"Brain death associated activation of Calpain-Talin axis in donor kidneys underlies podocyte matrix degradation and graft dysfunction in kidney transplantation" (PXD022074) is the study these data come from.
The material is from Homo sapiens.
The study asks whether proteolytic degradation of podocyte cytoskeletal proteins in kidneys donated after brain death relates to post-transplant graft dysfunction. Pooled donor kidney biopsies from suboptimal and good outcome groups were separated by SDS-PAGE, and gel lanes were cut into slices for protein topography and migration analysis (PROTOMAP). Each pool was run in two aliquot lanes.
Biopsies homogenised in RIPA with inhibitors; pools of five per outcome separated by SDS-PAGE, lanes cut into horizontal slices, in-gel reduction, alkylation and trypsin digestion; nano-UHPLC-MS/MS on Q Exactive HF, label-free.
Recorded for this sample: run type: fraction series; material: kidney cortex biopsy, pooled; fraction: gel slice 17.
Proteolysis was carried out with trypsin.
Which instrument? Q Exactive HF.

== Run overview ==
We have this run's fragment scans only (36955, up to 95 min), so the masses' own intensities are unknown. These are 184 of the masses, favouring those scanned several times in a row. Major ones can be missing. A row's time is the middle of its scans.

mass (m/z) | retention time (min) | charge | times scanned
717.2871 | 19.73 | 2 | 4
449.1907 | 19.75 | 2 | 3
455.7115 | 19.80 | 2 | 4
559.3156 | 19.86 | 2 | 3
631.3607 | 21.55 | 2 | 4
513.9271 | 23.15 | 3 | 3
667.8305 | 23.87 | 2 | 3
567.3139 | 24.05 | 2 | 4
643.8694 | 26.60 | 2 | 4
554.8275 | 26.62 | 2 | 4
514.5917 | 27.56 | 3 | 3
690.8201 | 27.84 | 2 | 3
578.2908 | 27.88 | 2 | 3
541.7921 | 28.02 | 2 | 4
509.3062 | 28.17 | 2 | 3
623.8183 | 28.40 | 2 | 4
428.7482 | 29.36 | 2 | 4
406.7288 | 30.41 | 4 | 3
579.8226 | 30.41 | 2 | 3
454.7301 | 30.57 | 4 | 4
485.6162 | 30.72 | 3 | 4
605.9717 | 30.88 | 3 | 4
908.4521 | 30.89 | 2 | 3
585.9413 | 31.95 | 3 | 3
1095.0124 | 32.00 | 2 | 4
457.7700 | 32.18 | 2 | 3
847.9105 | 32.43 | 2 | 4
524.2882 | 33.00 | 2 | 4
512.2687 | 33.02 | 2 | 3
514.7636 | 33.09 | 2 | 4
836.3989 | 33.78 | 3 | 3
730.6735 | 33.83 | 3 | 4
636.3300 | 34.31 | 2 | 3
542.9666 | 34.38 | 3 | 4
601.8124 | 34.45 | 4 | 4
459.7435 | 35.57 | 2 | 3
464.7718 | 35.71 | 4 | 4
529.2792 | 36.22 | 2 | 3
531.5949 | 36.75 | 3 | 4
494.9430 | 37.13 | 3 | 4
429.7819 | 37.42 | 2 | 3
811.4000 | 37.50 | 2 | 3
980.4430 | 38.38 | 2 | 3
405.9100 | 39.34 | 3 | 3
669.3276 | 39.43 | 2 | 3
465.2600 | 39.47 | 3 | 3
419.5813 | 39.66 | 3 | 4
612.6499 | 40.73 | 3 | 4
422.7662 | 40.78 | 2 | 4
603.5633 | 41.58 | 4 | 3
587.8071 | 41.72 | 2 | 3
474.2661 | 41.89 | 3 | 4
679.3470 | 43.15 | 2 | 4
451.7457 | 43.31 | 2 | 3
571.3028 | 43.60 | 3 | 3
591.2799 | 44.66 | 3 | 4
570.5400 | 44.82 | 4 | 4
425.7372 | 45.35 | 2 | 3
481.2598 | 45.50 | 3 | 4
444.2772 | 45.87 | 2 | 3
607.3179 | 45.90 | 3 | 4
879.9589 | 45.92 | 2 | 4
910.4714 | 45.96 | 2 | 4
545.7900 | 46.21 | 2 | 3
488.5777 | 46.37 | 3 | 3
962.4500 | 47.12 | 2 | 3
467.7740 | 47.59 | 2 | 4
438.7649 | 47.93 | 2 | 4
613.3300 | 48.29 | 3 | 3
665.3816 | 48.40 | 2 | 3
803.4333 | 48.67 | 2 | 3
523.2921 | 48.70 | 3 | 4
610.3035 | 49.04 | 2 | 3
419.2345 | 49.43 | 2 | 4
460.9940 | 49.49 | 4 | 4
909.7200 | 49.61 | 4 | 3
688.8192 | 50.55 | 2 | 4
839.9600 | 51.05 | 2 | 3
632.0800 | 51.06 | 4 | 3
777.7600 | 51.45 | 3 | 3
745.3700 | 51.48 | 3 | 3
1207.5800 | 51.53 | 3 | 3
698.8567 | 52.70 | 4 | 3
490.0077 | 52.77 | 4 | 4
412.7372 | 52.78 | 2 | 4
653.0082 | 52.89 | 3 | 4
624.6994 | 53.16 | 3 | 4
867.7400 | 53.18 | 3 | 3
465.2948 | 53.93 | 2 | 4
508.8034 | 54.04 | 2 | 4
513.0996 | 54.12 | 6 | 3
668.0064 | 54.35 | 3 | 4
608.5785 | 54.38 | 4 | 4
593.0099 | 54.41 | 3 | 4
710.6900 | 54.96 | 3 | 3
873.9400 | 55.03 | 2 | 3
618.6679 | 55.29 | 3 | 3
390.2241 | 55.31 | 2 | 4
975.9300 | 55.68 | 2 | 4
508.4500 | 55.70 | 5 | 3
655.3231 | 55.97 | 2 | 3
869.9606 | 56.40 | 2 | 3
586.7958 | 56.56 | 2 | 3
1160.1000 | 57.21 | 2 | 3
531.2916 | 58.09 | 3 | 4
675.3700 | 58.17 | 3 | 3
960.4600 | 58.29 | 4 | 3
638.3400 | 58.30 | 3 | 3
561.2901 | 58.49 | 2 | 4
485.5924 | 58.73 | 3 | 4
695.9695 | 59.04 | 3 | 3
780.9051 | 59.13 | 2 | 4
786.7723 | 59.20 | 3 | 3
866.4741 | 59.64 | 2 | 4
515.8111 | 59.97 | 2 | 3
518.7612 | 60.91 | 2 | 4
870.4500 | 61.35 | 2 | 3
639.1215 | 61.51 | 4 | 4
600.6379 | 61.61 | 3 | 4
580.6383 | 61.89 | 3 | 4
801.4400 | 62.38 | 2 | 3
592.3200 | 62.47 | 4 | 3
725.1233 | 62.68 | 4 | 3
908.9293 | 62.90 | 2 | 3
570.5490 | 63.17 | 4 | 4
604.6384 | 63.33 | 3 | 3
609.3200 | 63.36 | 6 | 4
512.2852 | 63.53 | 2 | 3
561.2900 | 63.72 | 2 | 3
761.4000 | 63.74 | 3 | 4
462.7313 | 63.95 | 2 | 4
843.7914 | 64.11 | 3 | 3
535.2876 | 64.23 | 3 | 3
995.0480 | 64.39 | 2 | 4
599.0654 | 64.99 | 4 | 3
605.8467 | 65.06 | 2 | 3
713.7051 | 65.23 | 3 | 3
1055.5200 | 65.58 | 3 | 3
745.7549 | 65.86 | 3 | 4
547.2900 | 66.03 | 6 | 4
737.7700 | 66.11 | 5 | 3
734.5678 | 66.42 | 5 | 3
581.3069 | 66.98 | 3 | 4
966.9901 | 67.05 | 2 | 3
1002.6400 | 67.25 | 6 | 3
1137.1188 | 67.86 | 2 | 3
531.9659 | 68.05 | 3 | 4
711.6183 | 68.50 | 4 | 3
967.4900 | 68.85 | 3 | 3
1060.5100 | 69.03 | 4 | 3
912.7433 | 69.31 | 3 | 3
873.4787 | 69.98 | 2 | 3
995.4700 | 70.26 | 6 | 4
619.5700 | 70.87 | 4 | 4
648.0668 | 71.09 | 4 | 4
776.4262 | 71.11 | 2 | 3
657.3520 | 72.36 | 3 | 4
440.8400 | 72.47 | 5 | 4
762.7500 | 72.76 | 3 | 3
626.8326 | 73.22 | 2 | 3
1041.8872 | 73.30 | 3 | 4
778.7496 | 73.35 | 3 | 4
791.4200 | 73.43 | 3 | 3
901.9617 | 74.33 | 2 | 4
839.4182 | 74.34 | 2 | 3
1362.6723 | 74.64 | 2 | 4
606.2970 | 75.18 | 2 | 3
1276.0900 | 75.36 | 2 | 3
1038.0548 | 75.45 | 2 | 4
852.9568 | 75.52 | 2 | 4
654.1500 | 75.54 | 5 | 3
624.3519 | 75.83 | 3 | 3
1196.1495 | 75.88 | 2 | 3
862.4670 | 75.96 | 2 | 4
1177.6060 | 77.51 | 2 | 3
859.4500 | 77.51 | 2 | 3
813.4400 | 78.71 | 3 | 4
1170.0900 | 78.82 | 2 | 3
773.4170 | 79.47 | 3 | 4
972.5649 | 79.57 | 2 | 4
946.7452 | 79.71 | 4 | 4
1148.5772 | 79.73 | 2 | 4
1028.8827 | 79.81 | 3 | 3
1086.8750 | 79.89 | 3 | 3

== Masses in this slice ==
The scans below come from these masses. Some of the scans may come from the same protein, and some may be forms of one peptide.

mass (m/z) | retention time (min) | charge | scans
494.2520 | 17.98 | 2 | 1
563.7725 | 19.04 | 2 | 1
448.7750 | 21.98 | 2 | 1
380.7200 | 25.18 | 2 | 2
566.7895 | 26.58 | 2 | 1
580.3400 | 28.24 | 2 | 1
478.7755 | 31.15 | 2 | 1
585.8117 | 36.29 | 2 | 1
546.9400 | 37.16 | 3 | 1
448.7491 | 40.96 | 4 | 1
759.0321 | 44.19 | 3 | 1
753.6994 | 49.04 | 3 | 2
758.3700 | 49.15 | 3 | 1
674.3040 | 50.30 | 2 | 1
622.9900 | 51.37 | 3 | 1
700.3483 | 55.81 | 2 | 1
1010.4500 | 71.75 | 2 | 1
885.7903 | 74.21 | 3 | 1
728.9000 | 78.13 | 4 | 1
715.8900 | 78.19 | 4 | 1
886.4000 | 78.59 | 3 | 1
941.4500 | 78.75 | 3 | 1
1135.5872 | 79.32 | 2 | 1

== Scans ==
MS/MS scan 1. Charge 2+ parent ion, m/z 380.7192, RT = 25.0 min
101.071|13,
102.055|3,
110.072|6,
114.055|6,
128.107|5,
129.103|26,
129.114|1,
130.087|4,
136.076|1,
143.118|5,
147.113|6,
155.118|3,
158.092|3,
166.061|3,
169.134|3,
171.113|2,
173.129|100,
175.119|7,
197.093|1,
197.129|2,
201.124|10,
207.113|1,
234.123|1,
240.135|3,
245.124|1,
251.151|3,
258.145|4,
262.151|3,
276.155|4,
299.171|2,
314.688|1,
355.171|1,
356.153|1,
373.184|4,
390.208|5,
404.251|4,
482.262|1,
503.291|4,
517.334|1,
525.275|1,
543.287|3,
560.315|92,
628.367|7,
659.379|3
Proposed peptides: {"TVGLQSR": "99%"}
Source protein: Very-long-chain 3-oxoacyl-CoA reductase (HSD17B12, Q53GQ0)
Peaks accounted for: y(1) at 175.119, y(2) at 262.151, y(3) at 390.208, y(4) at 503.291, y(5) at 560.315, y(6) at 659.379, b(2) at 201.124, b(3) at 258.145, y(1)-17 at 158.092, y(2)-17 at 245.124, y(3)-17 at 373.184, y(5)-17 at 543.287, b(3)-18 at 240.135, b(5)-17 at 482.262, a(2) at 173.129, int GL-28 at 143.118, int GL at 171.113, int GLQ at 299.171, imm(Q) at 101.071, imm(R) at 129.114

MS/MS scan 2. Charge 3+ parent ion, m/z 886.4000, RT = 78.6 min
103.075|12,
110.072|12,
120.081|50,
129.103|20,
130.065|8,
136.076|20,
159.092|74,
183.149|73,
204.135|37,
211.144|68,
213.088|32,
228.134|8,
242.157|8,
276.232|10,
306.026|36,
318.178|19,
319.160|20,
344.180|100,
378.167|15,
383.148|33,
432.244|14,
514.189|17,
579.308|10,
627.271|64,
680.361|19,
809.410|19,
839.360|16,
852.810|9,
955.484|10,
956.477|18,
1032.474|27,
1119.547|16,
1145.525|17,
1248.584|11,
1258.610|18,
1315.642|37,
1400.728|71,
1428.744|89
Proposed peptides: {"MNHMLPDPGTWEEYFETFIN(+0.98)GK": "98%"}
Source protein: Sulfotransferase 1C2 (SULT1C2, O00338)
Peaks accounted for: y(2) at 204.135, y(3) at 319.160, y(4) at 432.244, y(5) at 579.308, y(6) at 680.361, y(7) at 809.410, y(8) at 956.477, y(9) at 1119.547, y(10) at 1248.584, b(3) at 383.148, b(4) at 514.189, b(5) at 627.271, b(7) at 839.360, y(1)-18 at 129.103, int FET at 378.167, imm(H) at 110.072, imm(F) at 120.081, imm(Y) at 136.076, imm(W) at 159.092

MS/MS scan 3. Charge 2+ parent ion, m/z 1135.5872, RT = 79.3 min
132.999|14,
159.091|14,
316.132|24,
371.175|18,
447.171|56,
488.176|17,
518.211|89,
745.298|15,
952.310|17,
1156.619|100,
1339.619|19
Proposed peptides: {"(+42.01)-IC(+57.02)MAIPAMAIPPLIMDTLEK": "40%"}
Source protein: Sideroflexin-3 (SFXN3, Q9BWM7), if the peptide is right
Peaks accounted for: y(10) at 1156.619, b(2) at 316.132, b(3) at 447.171, b(4) at 518.211, int PAMA at 371.175

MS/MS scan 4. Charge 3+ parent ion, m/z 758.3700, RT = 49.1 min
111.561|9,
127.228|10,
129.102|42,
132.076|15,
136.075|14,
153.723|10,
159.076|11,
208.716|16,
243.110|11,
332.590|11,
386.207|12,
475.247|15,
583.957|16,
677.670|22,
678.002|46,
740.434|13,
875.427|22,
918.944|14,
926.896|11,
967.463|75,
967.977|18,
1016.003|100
Proposed peptides: {"NQPPSPE(+14.02)FVARPVGVC(+57.02)SMMR": "15%", "NQPPSPEFVAR(+14.02)PVGVC(+57.02)SMMR": "15%"}
Source protein: Guanidino acid hydrolase, mitochondrial (AGMAT, Q9BSE5), if the peptide is right
Peaks accounted for (top candidate): y(17)^2+ at 967.463, b(2) at 243.110, b(16)^2+ at 875.427, b(17)^2+ at 918.944

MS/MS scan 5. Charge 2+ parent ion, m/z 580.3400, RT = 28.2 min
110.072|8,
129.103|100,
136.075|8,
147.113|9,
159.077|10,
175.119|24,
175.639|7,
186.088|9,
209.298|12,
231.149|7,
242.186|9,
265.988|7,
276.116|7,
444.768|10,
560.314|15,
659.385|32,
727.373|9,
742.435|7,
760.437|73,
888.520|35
Relative to scan 1, this peptide measures about 399.24 Da heavier. Shared peaks include scan 1's y(1), y(5) and y(6).
Proposed peptides: {"SAIKTVGLQSR": "90%"}
Source protein: Very-long-chain 3-oxoacyl-CoA reductase (HSD17B12, Q53GQ0)
Peaks accounted for: y(1) at 175.119, y(5) at 560.314, y(6) at 659.385, y(7) at 760.437, y(8) at 888.520, y(8)^2+ at 444.768, b(2) at 159.077, int IK at 242.186

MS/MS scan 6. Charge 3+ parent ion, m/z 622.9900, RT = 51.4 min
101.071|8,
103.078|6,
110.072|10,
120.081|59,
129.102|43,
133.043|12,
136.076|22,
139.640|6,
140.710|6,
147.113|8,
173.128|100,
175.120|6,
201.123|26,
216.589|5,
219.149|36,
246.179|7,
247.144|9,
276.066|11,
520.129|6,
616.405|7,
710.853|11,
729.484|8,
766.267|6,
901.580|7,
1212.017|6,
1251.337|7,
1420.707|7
Proposed peptides: {"TVFVC(+57.02)DEDATLELKVK": "90%"}
Source protein: Glucosamine-6-phosphate deaminase 1 (GNPDA1, P46926)
Peaks accounted for: y(1) at 147.113, y(2) at 246.179, y(5) at 616.405, y(6) at 729.484, y(8) at 901.580, y(12) at 1420.707, y(12)^2+ at 710.853, b(2) at 201.123, y(1)-18 at 129.102, a(2) at 173.128, int VF-28 at 219.149, int VF at 247.144, int C(+57.02)D at 276.066, imm(F) at 120.081, imm(C(cam)) at 133.043

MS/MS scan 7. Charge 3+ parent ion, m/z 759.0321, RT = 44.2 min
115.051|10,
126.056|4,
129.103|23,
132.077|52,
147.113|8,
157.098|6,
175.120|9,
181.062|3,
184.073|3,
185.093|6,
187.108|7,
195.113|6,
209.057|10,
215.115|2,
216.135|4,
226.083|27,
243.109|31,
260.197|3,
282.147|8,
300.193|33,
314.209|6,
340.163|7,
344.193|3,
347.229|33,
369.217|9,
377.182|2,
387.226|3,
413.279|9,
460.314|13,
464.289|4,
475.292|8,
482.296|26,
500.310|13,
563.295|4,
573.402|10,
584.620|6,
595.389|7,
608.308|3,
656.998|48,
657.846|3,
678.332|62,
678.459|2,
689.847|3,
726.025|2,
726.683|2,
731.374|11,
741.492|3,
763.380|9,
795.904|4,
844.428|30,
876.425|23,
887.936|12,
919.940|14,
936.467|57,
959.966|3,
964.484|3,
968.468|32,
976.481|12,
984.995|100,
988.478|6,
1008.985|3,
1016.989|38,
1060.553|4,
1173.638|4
Proposed peptides: {"NQPPSPEFVARPVGVC(+57.02)SM(+15.99)MR": "50%", "NQPPSPEFVARPVGVC(+57.02)SMM(+15.99)R": "40%"}
Source protein: Guanidino acid hydrolase, mitochondrial (AGMAT, Q9BSE5)
Peaks accounted for (top candidate): y(1) at 175.120, y(12)^2+ at 689.847, y(13)^2+ at 763.380, y(15)^2+ at 876.425, y(16)^2+ at 919.940, y(17)^2+ at 968.468, y(18)^2+ at 1016.989, y(18)^3+ at 678.332, b(2) at 243.109, b(3) at 340.163, y(9)-64 at 988.478, y(12)-64^2+ at 657.846, y(13)-64^2+ at 731.374, y(15)-64^2+ at 844.428, y(17)-64^2+ at 936.467, y(17)-17^2+ at 959.966, y(18)-64^2+ at 984.995, b(2)-17 at 226.083, a(2) at 215.115, int PPS at 282.147

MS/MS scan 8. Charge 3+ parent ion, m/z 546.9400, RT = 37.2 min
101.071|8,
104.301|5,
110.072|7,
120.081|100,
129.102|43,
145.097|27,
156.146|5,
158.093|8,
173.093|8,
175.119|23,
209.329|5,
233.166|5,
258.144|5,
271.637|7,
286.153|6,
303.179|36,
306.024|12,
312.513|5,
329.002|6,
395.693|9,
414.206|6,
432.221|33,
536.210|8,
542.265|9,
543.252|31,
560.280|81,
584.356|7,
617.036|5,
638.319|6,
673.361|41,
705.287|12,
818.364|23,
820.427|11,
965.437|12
Proposed peptides: unassigned

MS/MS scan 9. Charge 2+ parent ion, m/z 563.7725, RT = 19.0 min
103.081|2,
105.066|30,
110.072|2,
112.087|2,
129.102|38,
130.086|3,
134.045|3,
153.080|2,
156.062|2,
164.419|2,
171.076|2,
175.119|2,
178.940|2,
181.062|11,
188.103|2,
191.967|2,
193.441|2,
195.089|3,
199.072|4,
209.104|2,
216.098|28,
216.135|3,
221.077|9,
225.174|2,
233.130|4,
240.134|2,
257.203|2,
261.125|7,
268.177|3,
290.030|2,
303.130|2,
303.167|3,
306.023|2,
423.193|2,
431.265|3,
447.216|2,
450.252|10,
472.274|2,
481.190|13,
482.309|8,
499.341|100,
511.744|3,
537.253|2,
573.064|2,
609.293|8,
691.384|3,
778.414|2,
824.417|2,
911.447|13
Proposed peptides: {"SQSSKKPYSD": "99%"}
Source protein: Glucosamine-6-phosphate deaminase 1 (GNPDA1, P46926)
Peaks accounted for: y(1) at 134.045, y(2) at 221.077, y(4) at 481.190, y(5) at 609.293, y(7) at 824.417, y(8) at 911.447, b(2) at 216.098, b(3) at 303.130, y(9)-17^2+ at 511.744, b(2)-17 at 199.072, a(2) at 188.103, int SSK at 303.167

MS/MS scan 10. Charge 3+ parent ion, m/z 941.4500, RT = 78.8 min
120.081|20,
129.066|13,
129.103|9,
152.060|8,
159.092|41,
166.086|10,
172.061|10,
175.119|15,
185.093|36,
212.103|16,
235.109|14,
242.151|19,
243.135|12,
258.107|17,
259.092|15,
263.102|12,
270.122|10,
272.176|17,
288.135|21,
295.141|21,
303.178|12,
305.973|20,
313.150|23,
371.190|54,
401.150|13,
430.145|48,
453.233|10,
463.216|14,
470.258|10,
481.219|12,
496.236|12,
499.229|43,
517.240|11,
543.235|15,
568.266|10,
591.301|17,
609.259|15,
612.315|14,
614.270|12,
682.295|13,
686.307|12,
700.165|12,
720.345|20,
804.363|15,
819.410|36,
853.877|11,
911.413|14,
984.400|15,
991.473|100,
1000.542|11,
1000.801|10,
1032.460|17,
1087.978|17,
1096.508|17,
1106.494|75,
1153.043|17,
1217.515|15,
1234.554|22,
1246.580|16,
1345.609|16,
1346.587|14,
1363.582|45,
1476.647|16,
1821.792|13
Proposed peptides: {"AGTTWIQEIVDMIEQN(+0.98)GDVEKC(+57.02)QR picked at isotope +1": "90%"}
Source protein: Sulfotransferase 1C2 (SULT1C2, O00338)
Peaks accounted for: y(1) at 175.119, y(2) at 303.178, y(3) at 463.216, y(4) at 591.301, y(5) at 720.345, y(6) at 819.410, y(8) at 991.473, y(8)^2+ at 496.236, y(9) at 1106.494, y(10) at 1234.554, y(11) at 1363.582, y(11)^2+ at 682.295, y(12) at 1476.647, y(13)^2+ at 804.363, y(15) at 1821.792, y(15)^2+ at 911.413, y(17)^2+ at 1032.460, y(18)^2+ at 1096.508, y(19)^2+ at 1153.043, b(2) at 129.066, b(5) at 517.240, y(10)-17 at 1217.515, y(10)-17^2+ at 609.259, y(11)-17 at 1346.587, y(18)-17^2+ at 1087.978, b(3)-18 at 212.103, b(4)-18 at 313.150, b(5)-18 at 499.229, b(6)-18 at 612.315, int IQ at 242.151, int EI at 243.135, int QE at 258.107, int TW-18 at 270.122, int TW at 288.135, int IQE at 371.190, int QEIV at 470.258, imm(W) at 159.092

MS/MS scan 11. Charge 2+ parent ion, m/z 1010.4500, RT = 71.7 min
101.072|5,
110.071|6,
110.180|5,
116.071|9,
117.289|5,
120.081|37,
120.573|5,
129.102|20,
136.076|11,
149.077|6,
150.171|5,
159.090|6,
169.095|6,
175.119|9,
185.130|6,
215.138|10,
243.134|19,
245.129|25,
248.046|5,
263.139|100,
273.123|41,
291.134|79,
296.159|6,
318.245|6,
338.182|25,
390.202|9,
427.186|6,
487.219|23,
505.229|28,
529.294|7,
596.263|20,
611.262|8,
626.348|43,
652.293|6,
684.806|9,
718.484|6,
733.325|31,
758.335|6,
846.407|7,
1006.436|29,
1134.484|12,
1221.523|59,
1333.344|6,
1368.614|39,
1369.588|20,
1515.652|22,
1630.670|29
Proposed peptides: {"(+42.01)-TFVDFFSQC(+57.02)LHEEYR": "85%"}
Source protein: Very-long-chain 3-oxoacyl-CoA reductase (HSD17B12, Q53GQ0)
Peaks accounted for: y(1) at 175.119, y(2) at 338.182, y(4) at 596.263, y(5) at 733.325, y(6) at 846.407, y(7) at 1006.436, y(8) at 1134.484, y(9) at 1221.523, y(9)^2+ at 611.262, y(10) at 1368.614, y(10)^2+ at 684.806, y(11) at 1515.652, y(11)^2+ at 758.335, y(12) at 1630.670, b(2) at 291.134, b(3) at 390.202, b(4) at 505.229, b(5) at 652.293, b(2)-18 at 273.123, b(4)-18 at 487.219, a(1) at 116.071, a(2) at 263.139, imm(Q) at 101.072, imm(H) at 110.071, imm(F) at 120.081, imm(Y) at 136.076

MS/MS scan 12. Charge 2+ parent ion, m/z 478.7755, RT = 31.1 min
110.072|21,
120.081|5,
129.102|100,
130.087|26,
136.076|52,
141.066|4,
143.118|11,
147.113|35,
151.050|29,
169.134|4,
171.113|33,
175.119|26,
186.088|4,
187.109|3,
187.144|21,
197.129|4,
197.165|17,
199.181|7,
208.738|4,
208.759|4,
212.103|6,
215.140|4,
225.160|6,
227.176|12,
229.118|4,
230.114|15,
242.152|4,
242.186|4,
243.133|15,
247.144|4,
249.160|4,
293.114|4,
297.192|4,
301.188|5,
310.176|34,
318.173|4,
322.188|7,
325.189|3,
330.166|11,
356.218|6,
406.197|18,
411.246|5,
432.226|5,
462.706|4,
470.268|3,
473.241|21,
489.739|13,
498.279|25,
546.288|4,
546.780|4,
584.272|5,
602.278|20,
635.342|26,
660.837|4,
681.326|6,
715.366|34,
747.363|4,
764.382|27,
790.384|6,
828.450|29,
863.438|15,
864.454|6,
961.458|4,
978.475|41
Proposed peptides: {"KLIEYYK": "99%"}
Source protein: Glucosamine-6-phosphate deaminase 1 (GNPDA1, P46926)
Peaks accounted for: y(1) at 147.113, y(2) at 310.176, y(3) at 473.241, y(4) at 602.278, y(5) at 715.366, y(6) at 828.450, b(2) at 242.186, y(1)-18 at 129.102, y(1)-17 at 130.087, y(4)-18 at 584.272, b(2)-17 at 225.160, precursor-17^2+ at 470.268, int LIE at 356.218, int IEY at 406.197, imm(Y) at 136.076
Likely interfering peptide: LGATIDVEHSHVR (3+), giving b(2) at 171.113, y(1) at 175.119, b(3) at 242.152, y(3) at 411.246, y(4) at 498.279, y(5) at 635.342, y(6) at 764.382, y(8) at 978.475

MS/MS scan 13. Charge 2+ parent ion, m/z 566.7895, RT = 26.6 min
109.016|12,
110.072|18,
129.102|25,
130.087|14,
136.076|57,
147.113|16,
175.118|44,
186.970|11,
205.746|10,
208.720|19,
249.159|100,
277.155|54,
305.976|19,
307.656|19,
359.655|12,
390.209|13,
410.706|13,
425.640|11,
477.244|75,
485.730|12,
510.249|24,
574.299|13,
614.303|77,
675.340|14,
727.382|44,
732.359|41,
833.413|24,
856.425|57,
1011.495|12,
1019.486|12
Proposed peptides: {"LYELHSSQR": "99%"}
Source protein: Transmembrane protein 82 (TMEM82, A0PJX8)
Peaks accounted for: y(1) at 175.118, y(3) at 390.209, y(4) at 477.244, y(5) at 614.303, y(5)^2+ at 307.656, y(6) at 727.382, y(7) at 856.425, y(8) at 1019.486, y(8)^2+ at 510.249, b(2) at 277.155, a(2) at 249.159, imm(H) at 110.072, imm(Y) at 136.076

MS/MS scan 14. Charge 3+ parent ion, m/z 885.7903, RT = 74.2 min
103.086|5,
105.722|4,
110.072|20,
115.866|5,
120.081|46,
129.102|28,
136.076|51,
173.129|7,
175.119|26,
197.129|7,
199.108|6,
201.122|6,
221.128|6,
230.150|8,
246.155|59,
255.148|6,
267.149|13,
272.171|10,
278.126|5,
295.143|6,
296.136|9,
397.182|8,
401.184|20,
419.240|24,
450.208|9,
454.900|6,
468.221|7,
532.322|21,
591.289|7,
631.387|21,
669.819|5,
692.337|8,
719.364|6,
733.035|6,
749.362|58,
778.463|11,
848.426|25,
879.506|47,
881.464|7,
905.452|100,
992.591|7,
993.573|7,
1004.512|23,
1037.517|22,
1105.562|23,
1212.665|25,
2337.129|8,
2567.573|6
Proposed peptides: {"FFDGELTKVPTMALTVGVGTVMDAR": "99%"}
Source protein: Glucosamine-6-phosphate deaminase 1 (GNPDA1, P46926)
Peaks accounted for: y(1) at 175.119, y(2) at 246.155, y(5) at 591.289, y(6) at 692.337, y(7) at 749.362, y(8) at 848.426, y(9) at 905.452, y(10) at 1004.512, y(11) at 1105.562, b(2) at 295.143, b(9) at 1037.517, b(13)^2+ at 719.364, a(2) at 267.149, int TV-28 at 173.129, int VP at 197.129, int PT at 199.108, int TV at 201.122, int TK at 230.150, int PTMA at 401.184, imm(F) at 120.081

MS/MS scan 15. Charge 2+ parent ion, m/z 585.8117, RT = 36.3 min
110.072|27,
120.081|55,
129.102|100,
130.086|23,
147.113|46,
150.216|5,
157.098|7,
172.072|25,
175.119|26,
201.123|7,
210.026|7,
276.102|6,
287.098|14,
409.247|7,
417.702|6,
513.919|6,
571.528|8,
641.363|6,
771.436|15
Proposed peptides: {"NGDLSFKYVK": "90%"}
Source protein: Glucosamine-6-phosphate deaminase 1 (GNPDA1, P46926)
Peaks accounted for: y(1) at 147.113, y(3) at 409.247, y(6) at 771.436, b(2) at 172.072, b(3) at 287.098, y(1)-18 at 129.102, y(1)-17 at 130.086, int LS at 201.123, imm(F) at 120.081

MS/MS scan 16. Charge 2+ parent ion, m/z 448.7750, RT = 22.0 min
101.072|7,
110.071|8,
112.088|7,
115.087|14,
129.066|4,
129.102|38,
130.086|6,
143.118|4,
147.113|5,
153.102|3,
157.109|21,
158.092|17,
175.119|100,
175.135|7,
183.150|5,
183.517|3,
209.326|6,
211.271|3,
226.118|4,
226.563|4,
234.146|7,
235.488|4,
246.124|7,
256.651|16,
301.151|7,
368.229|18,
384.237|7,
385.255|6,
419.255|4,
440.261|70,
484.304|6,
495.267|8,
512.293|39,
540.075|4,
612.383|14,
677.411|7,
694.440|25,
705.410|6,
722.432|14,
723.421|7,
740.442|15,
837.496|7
Proposed peptides: {"RQVQPLR": "99%"}
Source protein: Coiled-coil domain-containing protein 127 (CCDC127, Q96BQ5)
Peaks accounted for: y(1) at 175.119, y(3) at 385.255, y(5) at 612.383, y(6) at 740.442, b(3) at 384.237, b(4) at 512.293, b(4)^2+ at 256.651, b(6) at 722.432, y(1)-18 at 157.109, y(1)-17 at 158.092, y(3)-17 at 368.229, y(6)-17 at 723.421, b(4)-17 at 495.267, b(6)-17 at 705.410, a(6) at 694.440, precursor-17^2+ at 440.261, int QP at 226.118, imm(Q) at 101.072, imm(R-17) at 112.088

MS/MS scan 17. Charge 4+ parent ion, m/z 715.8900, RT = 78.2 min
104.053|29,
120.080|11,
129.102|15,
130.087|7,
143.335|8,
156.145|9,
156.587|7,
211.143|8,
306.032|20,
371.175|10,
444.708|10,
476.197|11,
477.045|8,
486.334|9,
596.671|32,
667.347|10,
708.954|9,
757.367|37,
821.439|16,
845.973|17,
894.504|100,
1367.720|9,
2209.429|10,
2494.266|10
Proposed peptides: {"IC(+57.02)MAIPAMAIPPLIMDTLEKKDFLK picked at isotope +1": "60%"}
Source protein: Sideroflexin-3 (SFXN3, Q9BWM7), if the peptide is right
Peaks accounted for: y(11) at 1367.720, y(14)^2+ at 845.973, y(15)^2+ at 894.504, y(15)^3+ at 596.671, b(4) at 476.197, b(7) at 757.367, y(1)-18 at 129.102, y(1)-17 at 130.087, int IP at 211.143, int PAMA at 371.175, int PPLIMD at 667.347, imm(M) at 104.053, imm(F) at 120.080

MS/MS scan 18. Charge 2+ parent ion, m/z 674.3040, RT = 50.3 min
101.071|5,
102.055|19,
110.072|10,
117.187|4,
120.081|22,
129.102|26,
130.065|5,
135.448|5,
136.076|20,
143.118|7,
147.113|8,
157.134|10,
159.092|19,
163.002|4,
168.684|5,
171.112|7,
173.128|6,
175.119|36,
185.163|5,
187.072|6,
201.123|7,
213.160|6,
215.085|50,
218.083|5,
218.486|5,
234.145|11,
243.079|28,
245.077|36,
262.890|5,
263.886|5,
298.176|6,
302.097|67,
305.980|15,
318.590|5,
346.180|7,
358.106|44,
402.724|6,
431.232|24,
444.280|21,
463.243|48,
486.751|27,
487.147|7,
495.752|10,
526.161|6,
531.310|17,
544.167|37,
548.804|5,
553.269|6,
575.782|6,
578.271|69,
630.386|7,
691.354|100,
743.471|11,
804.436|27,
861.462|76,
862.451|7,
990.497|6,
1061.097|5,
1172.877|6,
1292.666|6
Proposed peptides: {"C(+39.99)VDEGLLDC(+57.02)KR": "75%"}
Source protein: Guanidino acid hydrolase, mitochondrial (AGMAT, Q9BSE5), if the peptide is right
Peaks accounted for: y(1) at 175.119, y(3) at 463.243, y(4) at 578.271, y(5) at 691.354, y(5)^2+ at 346.180, y(6) at 804.436, y(6)^2+ at 402.724, y(7) at 861.462, y(7)^2+ at 431.232, y(8) at 990.497, y(8)^2+ at 495.752, y(9)^2+ at 553.269, b(2) at 243.079, b(3) at 358.106, b(4) at 487.147, b(5) at 544.167, y(8)-18^2+ at 486.751, b(5)-18 at 526.161, a(2) at 215.085, int GL-28 at 143.118, int GL at 171.112, int EG at 187.072, int DE at 245.077, int DEG at 302.097, imm(E) at 102.055

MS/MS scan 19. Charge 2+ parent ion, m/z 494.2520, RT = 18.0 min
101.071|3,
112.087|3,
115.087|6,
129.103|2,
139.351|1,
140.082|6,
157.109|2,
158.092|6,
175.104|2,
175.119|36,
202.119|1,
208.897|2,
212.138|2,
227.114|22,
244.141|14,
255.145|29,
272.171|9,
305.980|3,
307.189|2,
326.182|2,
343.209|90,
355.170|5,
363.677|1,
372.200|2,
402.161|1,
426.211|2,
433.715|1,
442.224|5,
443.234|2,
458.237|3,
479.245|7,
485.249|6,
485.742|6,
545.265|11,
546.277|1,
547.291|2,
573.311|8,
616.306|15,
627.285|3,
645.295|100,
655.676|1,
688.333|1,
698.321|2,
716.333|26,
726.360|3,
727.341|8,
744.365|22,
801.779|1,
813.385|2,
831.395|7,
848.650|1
Proposed peptides: {"SRQASDAPR": "99%"}
Source protein: Guanidino acid hydrolase, mitochondrial (AGMAT, Q9BSE5)
Peaks accounted for: y(1) at 175.119, y(2) at 272.171, y(3) at 343.209, y(4) at 458.237, y(5) at 545.265, y(6) at 616.306, y(7) at 744.365, b(2) at 244.141, b(3) at 372.200, b(4) at 443.234, b(6) at 645.295, b(7) at 716.333, b(8) at 813.385, y(1)-18 at 157.109, y(1)-17 at 158.092, y(2)-17 at 255.145, y(3)-17 at 326.182, y(7)-18 at 726.360, y(7)-17 at 727.341, y(7)-18^2+ at 363.677, y(8)-17^2+ at 442.224, b(2)-17 at 227.114, b(3)-17 at 355.170, b(4)-17 at 426.211, b(6)-18 at 627.285, b(7)-18 at 698.321, a(7) at 688.333, precursor-18^2+ at 485.249, precursor-17^2+ at 485.742, int QASD at 402.161, imm(Q) at 101.071, imm(R-17) at 112.087

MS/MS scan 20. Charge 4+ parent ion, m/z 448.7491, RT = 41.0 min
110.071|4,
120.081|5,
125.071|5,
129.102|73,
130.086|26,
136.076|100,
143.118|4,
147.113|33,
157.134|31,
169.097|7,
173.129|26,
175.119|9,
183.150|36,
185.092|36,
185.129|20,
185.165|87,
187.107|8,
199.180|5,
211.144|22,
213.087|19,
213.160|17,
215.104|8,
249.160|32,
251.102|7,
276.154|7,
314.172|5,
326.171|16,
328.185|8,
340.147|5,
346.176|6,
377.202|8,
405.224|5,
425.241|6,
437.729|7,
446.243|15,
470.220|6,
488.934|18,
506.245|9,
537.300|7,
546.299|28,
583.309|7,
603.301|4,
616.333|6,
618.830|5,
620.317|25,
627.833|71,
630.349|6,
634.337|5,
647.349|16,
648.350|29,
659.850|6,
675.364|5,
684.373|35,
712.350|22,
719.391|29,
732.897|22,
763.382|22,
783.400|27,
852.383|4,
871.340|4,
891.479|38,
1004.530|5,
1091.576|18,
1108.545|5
Proposed peptides: {"LVDPLYSIKEKETEK": "99%"}
Source protein: Glucosamine-6-phosphate deaminase 1 (GNPDA1, P46926)
Peaks accounted for: y(1) at 147.113, y(2) at 276.154, y(3) at 377.202, y(4) at 506.245, y(5) at 634.337, y(6) at 763.382, y(7) at 891.479, y(7)^2+ at 446.243, y(9) at 1091.576, y(9)^2+ at 546.299, y(10)^2+ at 627.833, y(11)^2+ at 684.373, y(12)^2+ at 732.897, y(12)^3+ at 488.934, b(2) at 213.160, b(3) at 328.185, b(4) at 425.241, y(1)-18 at 129.102, y(1)-17 at 130.086, y(5)-18 at 616.333, y(7)-17^2+ at 437.729, y(9)-18^2+ at 537.300, y(10)-18^2+ at 618.830, y(11)-18^2+ at 675.364, a(2) at 185.165, int PL-28 at 183.150, int DP-28 at 185.092, int VD-28 at 187.107, int PL at 211.144, int DP at 213.087, int VD at 215.104, int YS at 251.102, int DPL at 326.171, imm(Y) at 136.076

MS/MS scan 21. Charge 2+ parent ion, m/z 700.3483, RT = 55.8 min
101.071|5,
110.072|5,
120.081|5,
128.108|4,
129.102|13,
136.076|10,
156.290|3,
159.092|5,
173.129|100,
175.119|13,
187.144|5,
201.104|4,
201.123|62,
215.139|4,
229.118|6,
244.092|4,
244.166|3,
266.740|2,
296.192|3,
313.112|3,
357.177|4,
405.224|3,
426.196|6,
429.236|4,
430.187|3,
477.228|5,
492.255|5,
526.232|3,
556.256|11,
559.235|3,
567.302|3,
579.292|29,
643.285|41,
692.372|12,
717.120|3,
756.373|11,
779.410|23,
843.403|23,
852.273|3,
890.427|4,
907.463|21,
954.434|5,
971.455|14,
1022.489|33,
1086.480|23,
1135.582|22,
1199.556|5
Proposed peptides: {"SILDQSISSFM(+15.99)R": "99%"}
Source protein: Sulfotransferase 1C2 (SULT1C2, O00338)
Peaks accounted for: y(1) at 175.119, y(4) at 556.256, y(5) at 643.285, y(6) at 756.373, y(7) at 843.403, y(8) at 971.455, y(9) at 1086.480, y(10) at 1199.556, b(2) at 201.123, b(4) at 429.236, y(3)-64 at 405.224, y(4)-64 at 492.255, y(5)-64 at 579.292, y(6)-64 at 692.372, y(7)-64 at 779.410, y(8)-64 at 907.463, y(8)-17 at 954.434, y(8)-18^2+ at 477.228, y(9)-64 at 1022.489, b(3)-18 at 296.192, a(2) at 173.129, int LD at 229.118, int DQ at 244.092, int LDQ at 357.177, imm(Q) at 101.071, imm(F) at 120.081

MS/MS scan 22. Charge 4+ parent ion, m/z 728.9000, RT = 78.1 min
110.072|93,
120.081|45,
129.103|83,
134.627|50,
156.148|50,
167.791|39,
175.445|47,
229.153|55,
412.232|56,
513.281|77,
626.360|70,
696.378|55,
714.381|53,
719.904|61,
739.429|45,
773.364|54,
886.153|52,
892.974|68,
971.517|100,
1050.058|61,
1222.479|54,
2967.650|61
Proposed peptides: {"VPTMALTVGVGTVMDAREVMILITGAHK picked at isotope +2": "60%"}
Source protein: Glucosamine-6-phosphate deaminase 1 (GNPDA1, P46926) (or a close relative), if the peptide is right
Peaks accounted for: y(4) at 412.232, y(5) at 513.281, y(6) at 626.360, y(13)^2+ at 719.904, y(18)^2+ at 971.517, b(7) at 714.381, y(1)-18 at 129.103, b(7)-18 at 696.378, imm(H) at 110.072

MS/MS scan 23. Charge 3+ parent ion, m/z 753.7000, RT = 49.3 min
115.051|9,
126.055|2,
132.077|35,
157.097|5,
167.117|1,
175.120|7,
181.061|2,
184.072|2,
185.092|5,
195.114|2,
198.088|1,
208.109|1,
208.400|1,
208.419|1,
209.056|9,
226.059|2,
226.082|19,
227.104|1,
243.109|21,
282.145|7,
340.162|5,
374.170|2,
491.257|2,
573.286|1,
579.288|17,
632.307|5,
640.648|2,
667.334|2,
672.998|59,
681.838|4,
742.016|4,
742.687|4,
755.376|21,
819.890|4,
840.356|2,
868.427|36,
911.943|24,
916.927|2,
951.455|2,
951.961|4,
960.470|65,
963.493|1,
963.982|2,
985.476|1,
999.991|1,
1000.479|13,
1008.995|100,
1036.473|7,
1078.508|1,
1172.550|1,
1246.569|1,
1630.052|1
Proposed peptides: {"NQPPSPEFVARPVGVC(+57.02)SMMR": "99%"}
Source protein: Guanidino acid hydrolase, mitochondrial (AGMAT, Q9BSE5)
Peaks accounted for: y(1) at 175.120, y(7) at 840.356, y(9) at 1036.473, y(11)^2+ at 632.307, y(12)^2+ at 681.838, y(13)^2+ at 755.376, y(14)^2+ at 819.890, y(17)^2+ at 960.470, y(17)^3+ at 640.648, y(18)^2+ at 1008.995, y(18)^3+ at 672.998, b(2) at 243.109, b(3) at 340.162, b(16)^2+ at 868.427, b(17)^2+ at 911.943, y(11)-17 at 1246.569, y(17)-18^2+ at 951.455, y(17)-17^2+ at 951.961, y(18)-18^2+ at 999.991, y(18)-17^2+ at 1000.479, b(2)-17 at 226.082, int VG at 157.097, int PP-28 at 167.117, int PS at 185.092, int PP at 195.114, int PE at 227.104, int PPS at 282.145, int PEF at 374.170

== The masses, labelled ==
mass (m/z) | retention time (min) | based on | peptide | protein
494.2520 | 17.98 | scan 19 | SRQASDAPR | AGMAT
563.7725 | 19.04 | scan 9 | SQSSKKPYSD | GNPDA1
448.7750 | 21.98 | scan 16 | RQVQPLR | CCDC127
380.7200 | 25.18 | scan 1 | TVGLQSR | HSD17B12
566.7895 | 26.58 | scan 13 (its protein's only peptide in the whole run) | LYELHSSQR | TMEM82 (rests on one peptide)
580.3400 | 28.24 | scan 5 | SAIKTVGLQSR | HSD17B12
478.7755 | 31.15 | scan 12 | KLIEYYK | GNPDA1
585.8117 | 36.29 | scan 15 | NGDLSFKYVK | GNPDA1
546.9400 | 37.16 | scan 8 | no label | -
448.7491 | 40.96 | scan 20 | LVDPLYSIKEKETEK | GNPDA1
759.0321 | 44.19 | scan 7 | NQPPSPEFVARPVGVC(+57.02)SM(+15.99)MR (site uncertain) | AGMAT
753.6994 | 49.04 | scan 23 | NQPPSPEFVARPVGVC(+57.02)SMMR | AGMAT
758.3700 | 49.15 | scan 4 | NQPPSPE(+14.02)FVARPVGVC(+57.02)SMMR (only a guess) | AGMAT, if the peptide is right
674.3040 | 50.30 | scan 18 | C(+39.99)VDEGLLDC(+57.02)KR (uncertain) | AGMAT, if the peptide is right
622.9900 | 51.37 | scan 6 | TVFVC(+57.02)DEDATLELKVK | GNPDA1
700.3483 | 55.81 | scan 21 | SILDQSISSFM(+15.99)R | SULT1C2
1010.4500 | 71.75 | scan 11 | (+42.01)-TFVDFFSQC(+57.02)LHEEYR | HSD17B12
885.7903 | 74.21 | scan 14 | FFDGELTKVPTMALTVGVGTVMDAR | GNPDA1
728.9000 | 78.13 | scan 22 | VPTMALTVGVGTVMDAREVMILITGAHK picked at isotope +2 (uncertain) | GNPDA1 (or a close relative), if the peptide is right
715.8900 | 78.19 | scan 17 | IC(+57.02)MAIPAMAIPPLIMDTLEKKDFLK picked at isotope +1 (uncertain) | SFXN3, if the peptide is right
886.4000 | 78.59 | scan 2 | MNHMLPDPGTWEEYFETFIN(+0.98)GK | SULT1C2
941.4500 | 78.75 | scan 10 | AGTTWIQEIVDMIEQN(+0.98)GDVEKC(+57.02)QR picked at isotope +1 | SULT1C2
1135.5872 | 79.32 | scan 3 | (+42.01)-IC(+57.02)MAIPAMAIPPLIMDTLEK (only a guess) | SFXN3, if the peptide is right

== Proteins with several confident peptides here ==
- Scans 1, 5 and 11: 3 peptides of Very-long-chain 3-oxoacyl-CoA reductase (HSD17B12, Q53GQ0). These scans cover residues 207-221 and 258-268 of its 312 residues.
- Scans 2, 10 and 21: 3 peptides of Sulfotransferase 1C2 (SULT1C2, O00338). These scans cover residues 50-73, 146-167 and 247-258 of its 296 residues.
- Scans 6, 9, 12, 14, 15 and 20: 6 peptides of Glucosamine-6-phosphate deaminase 1 (GNPDA1, P46926). These scans cover residues 51-67, 173-197, 235-250 and 265-289 of its 289 residues. Scan 22 may belong here too.
- Scans 7, 19 and 23: 2 peptides of Guanidino acid hydrolase, mitochondrial (AGMAT, Q9BSE5). These scans cover residues 33-61 of its 352 residues. Scans 4 and 18 may belong here too.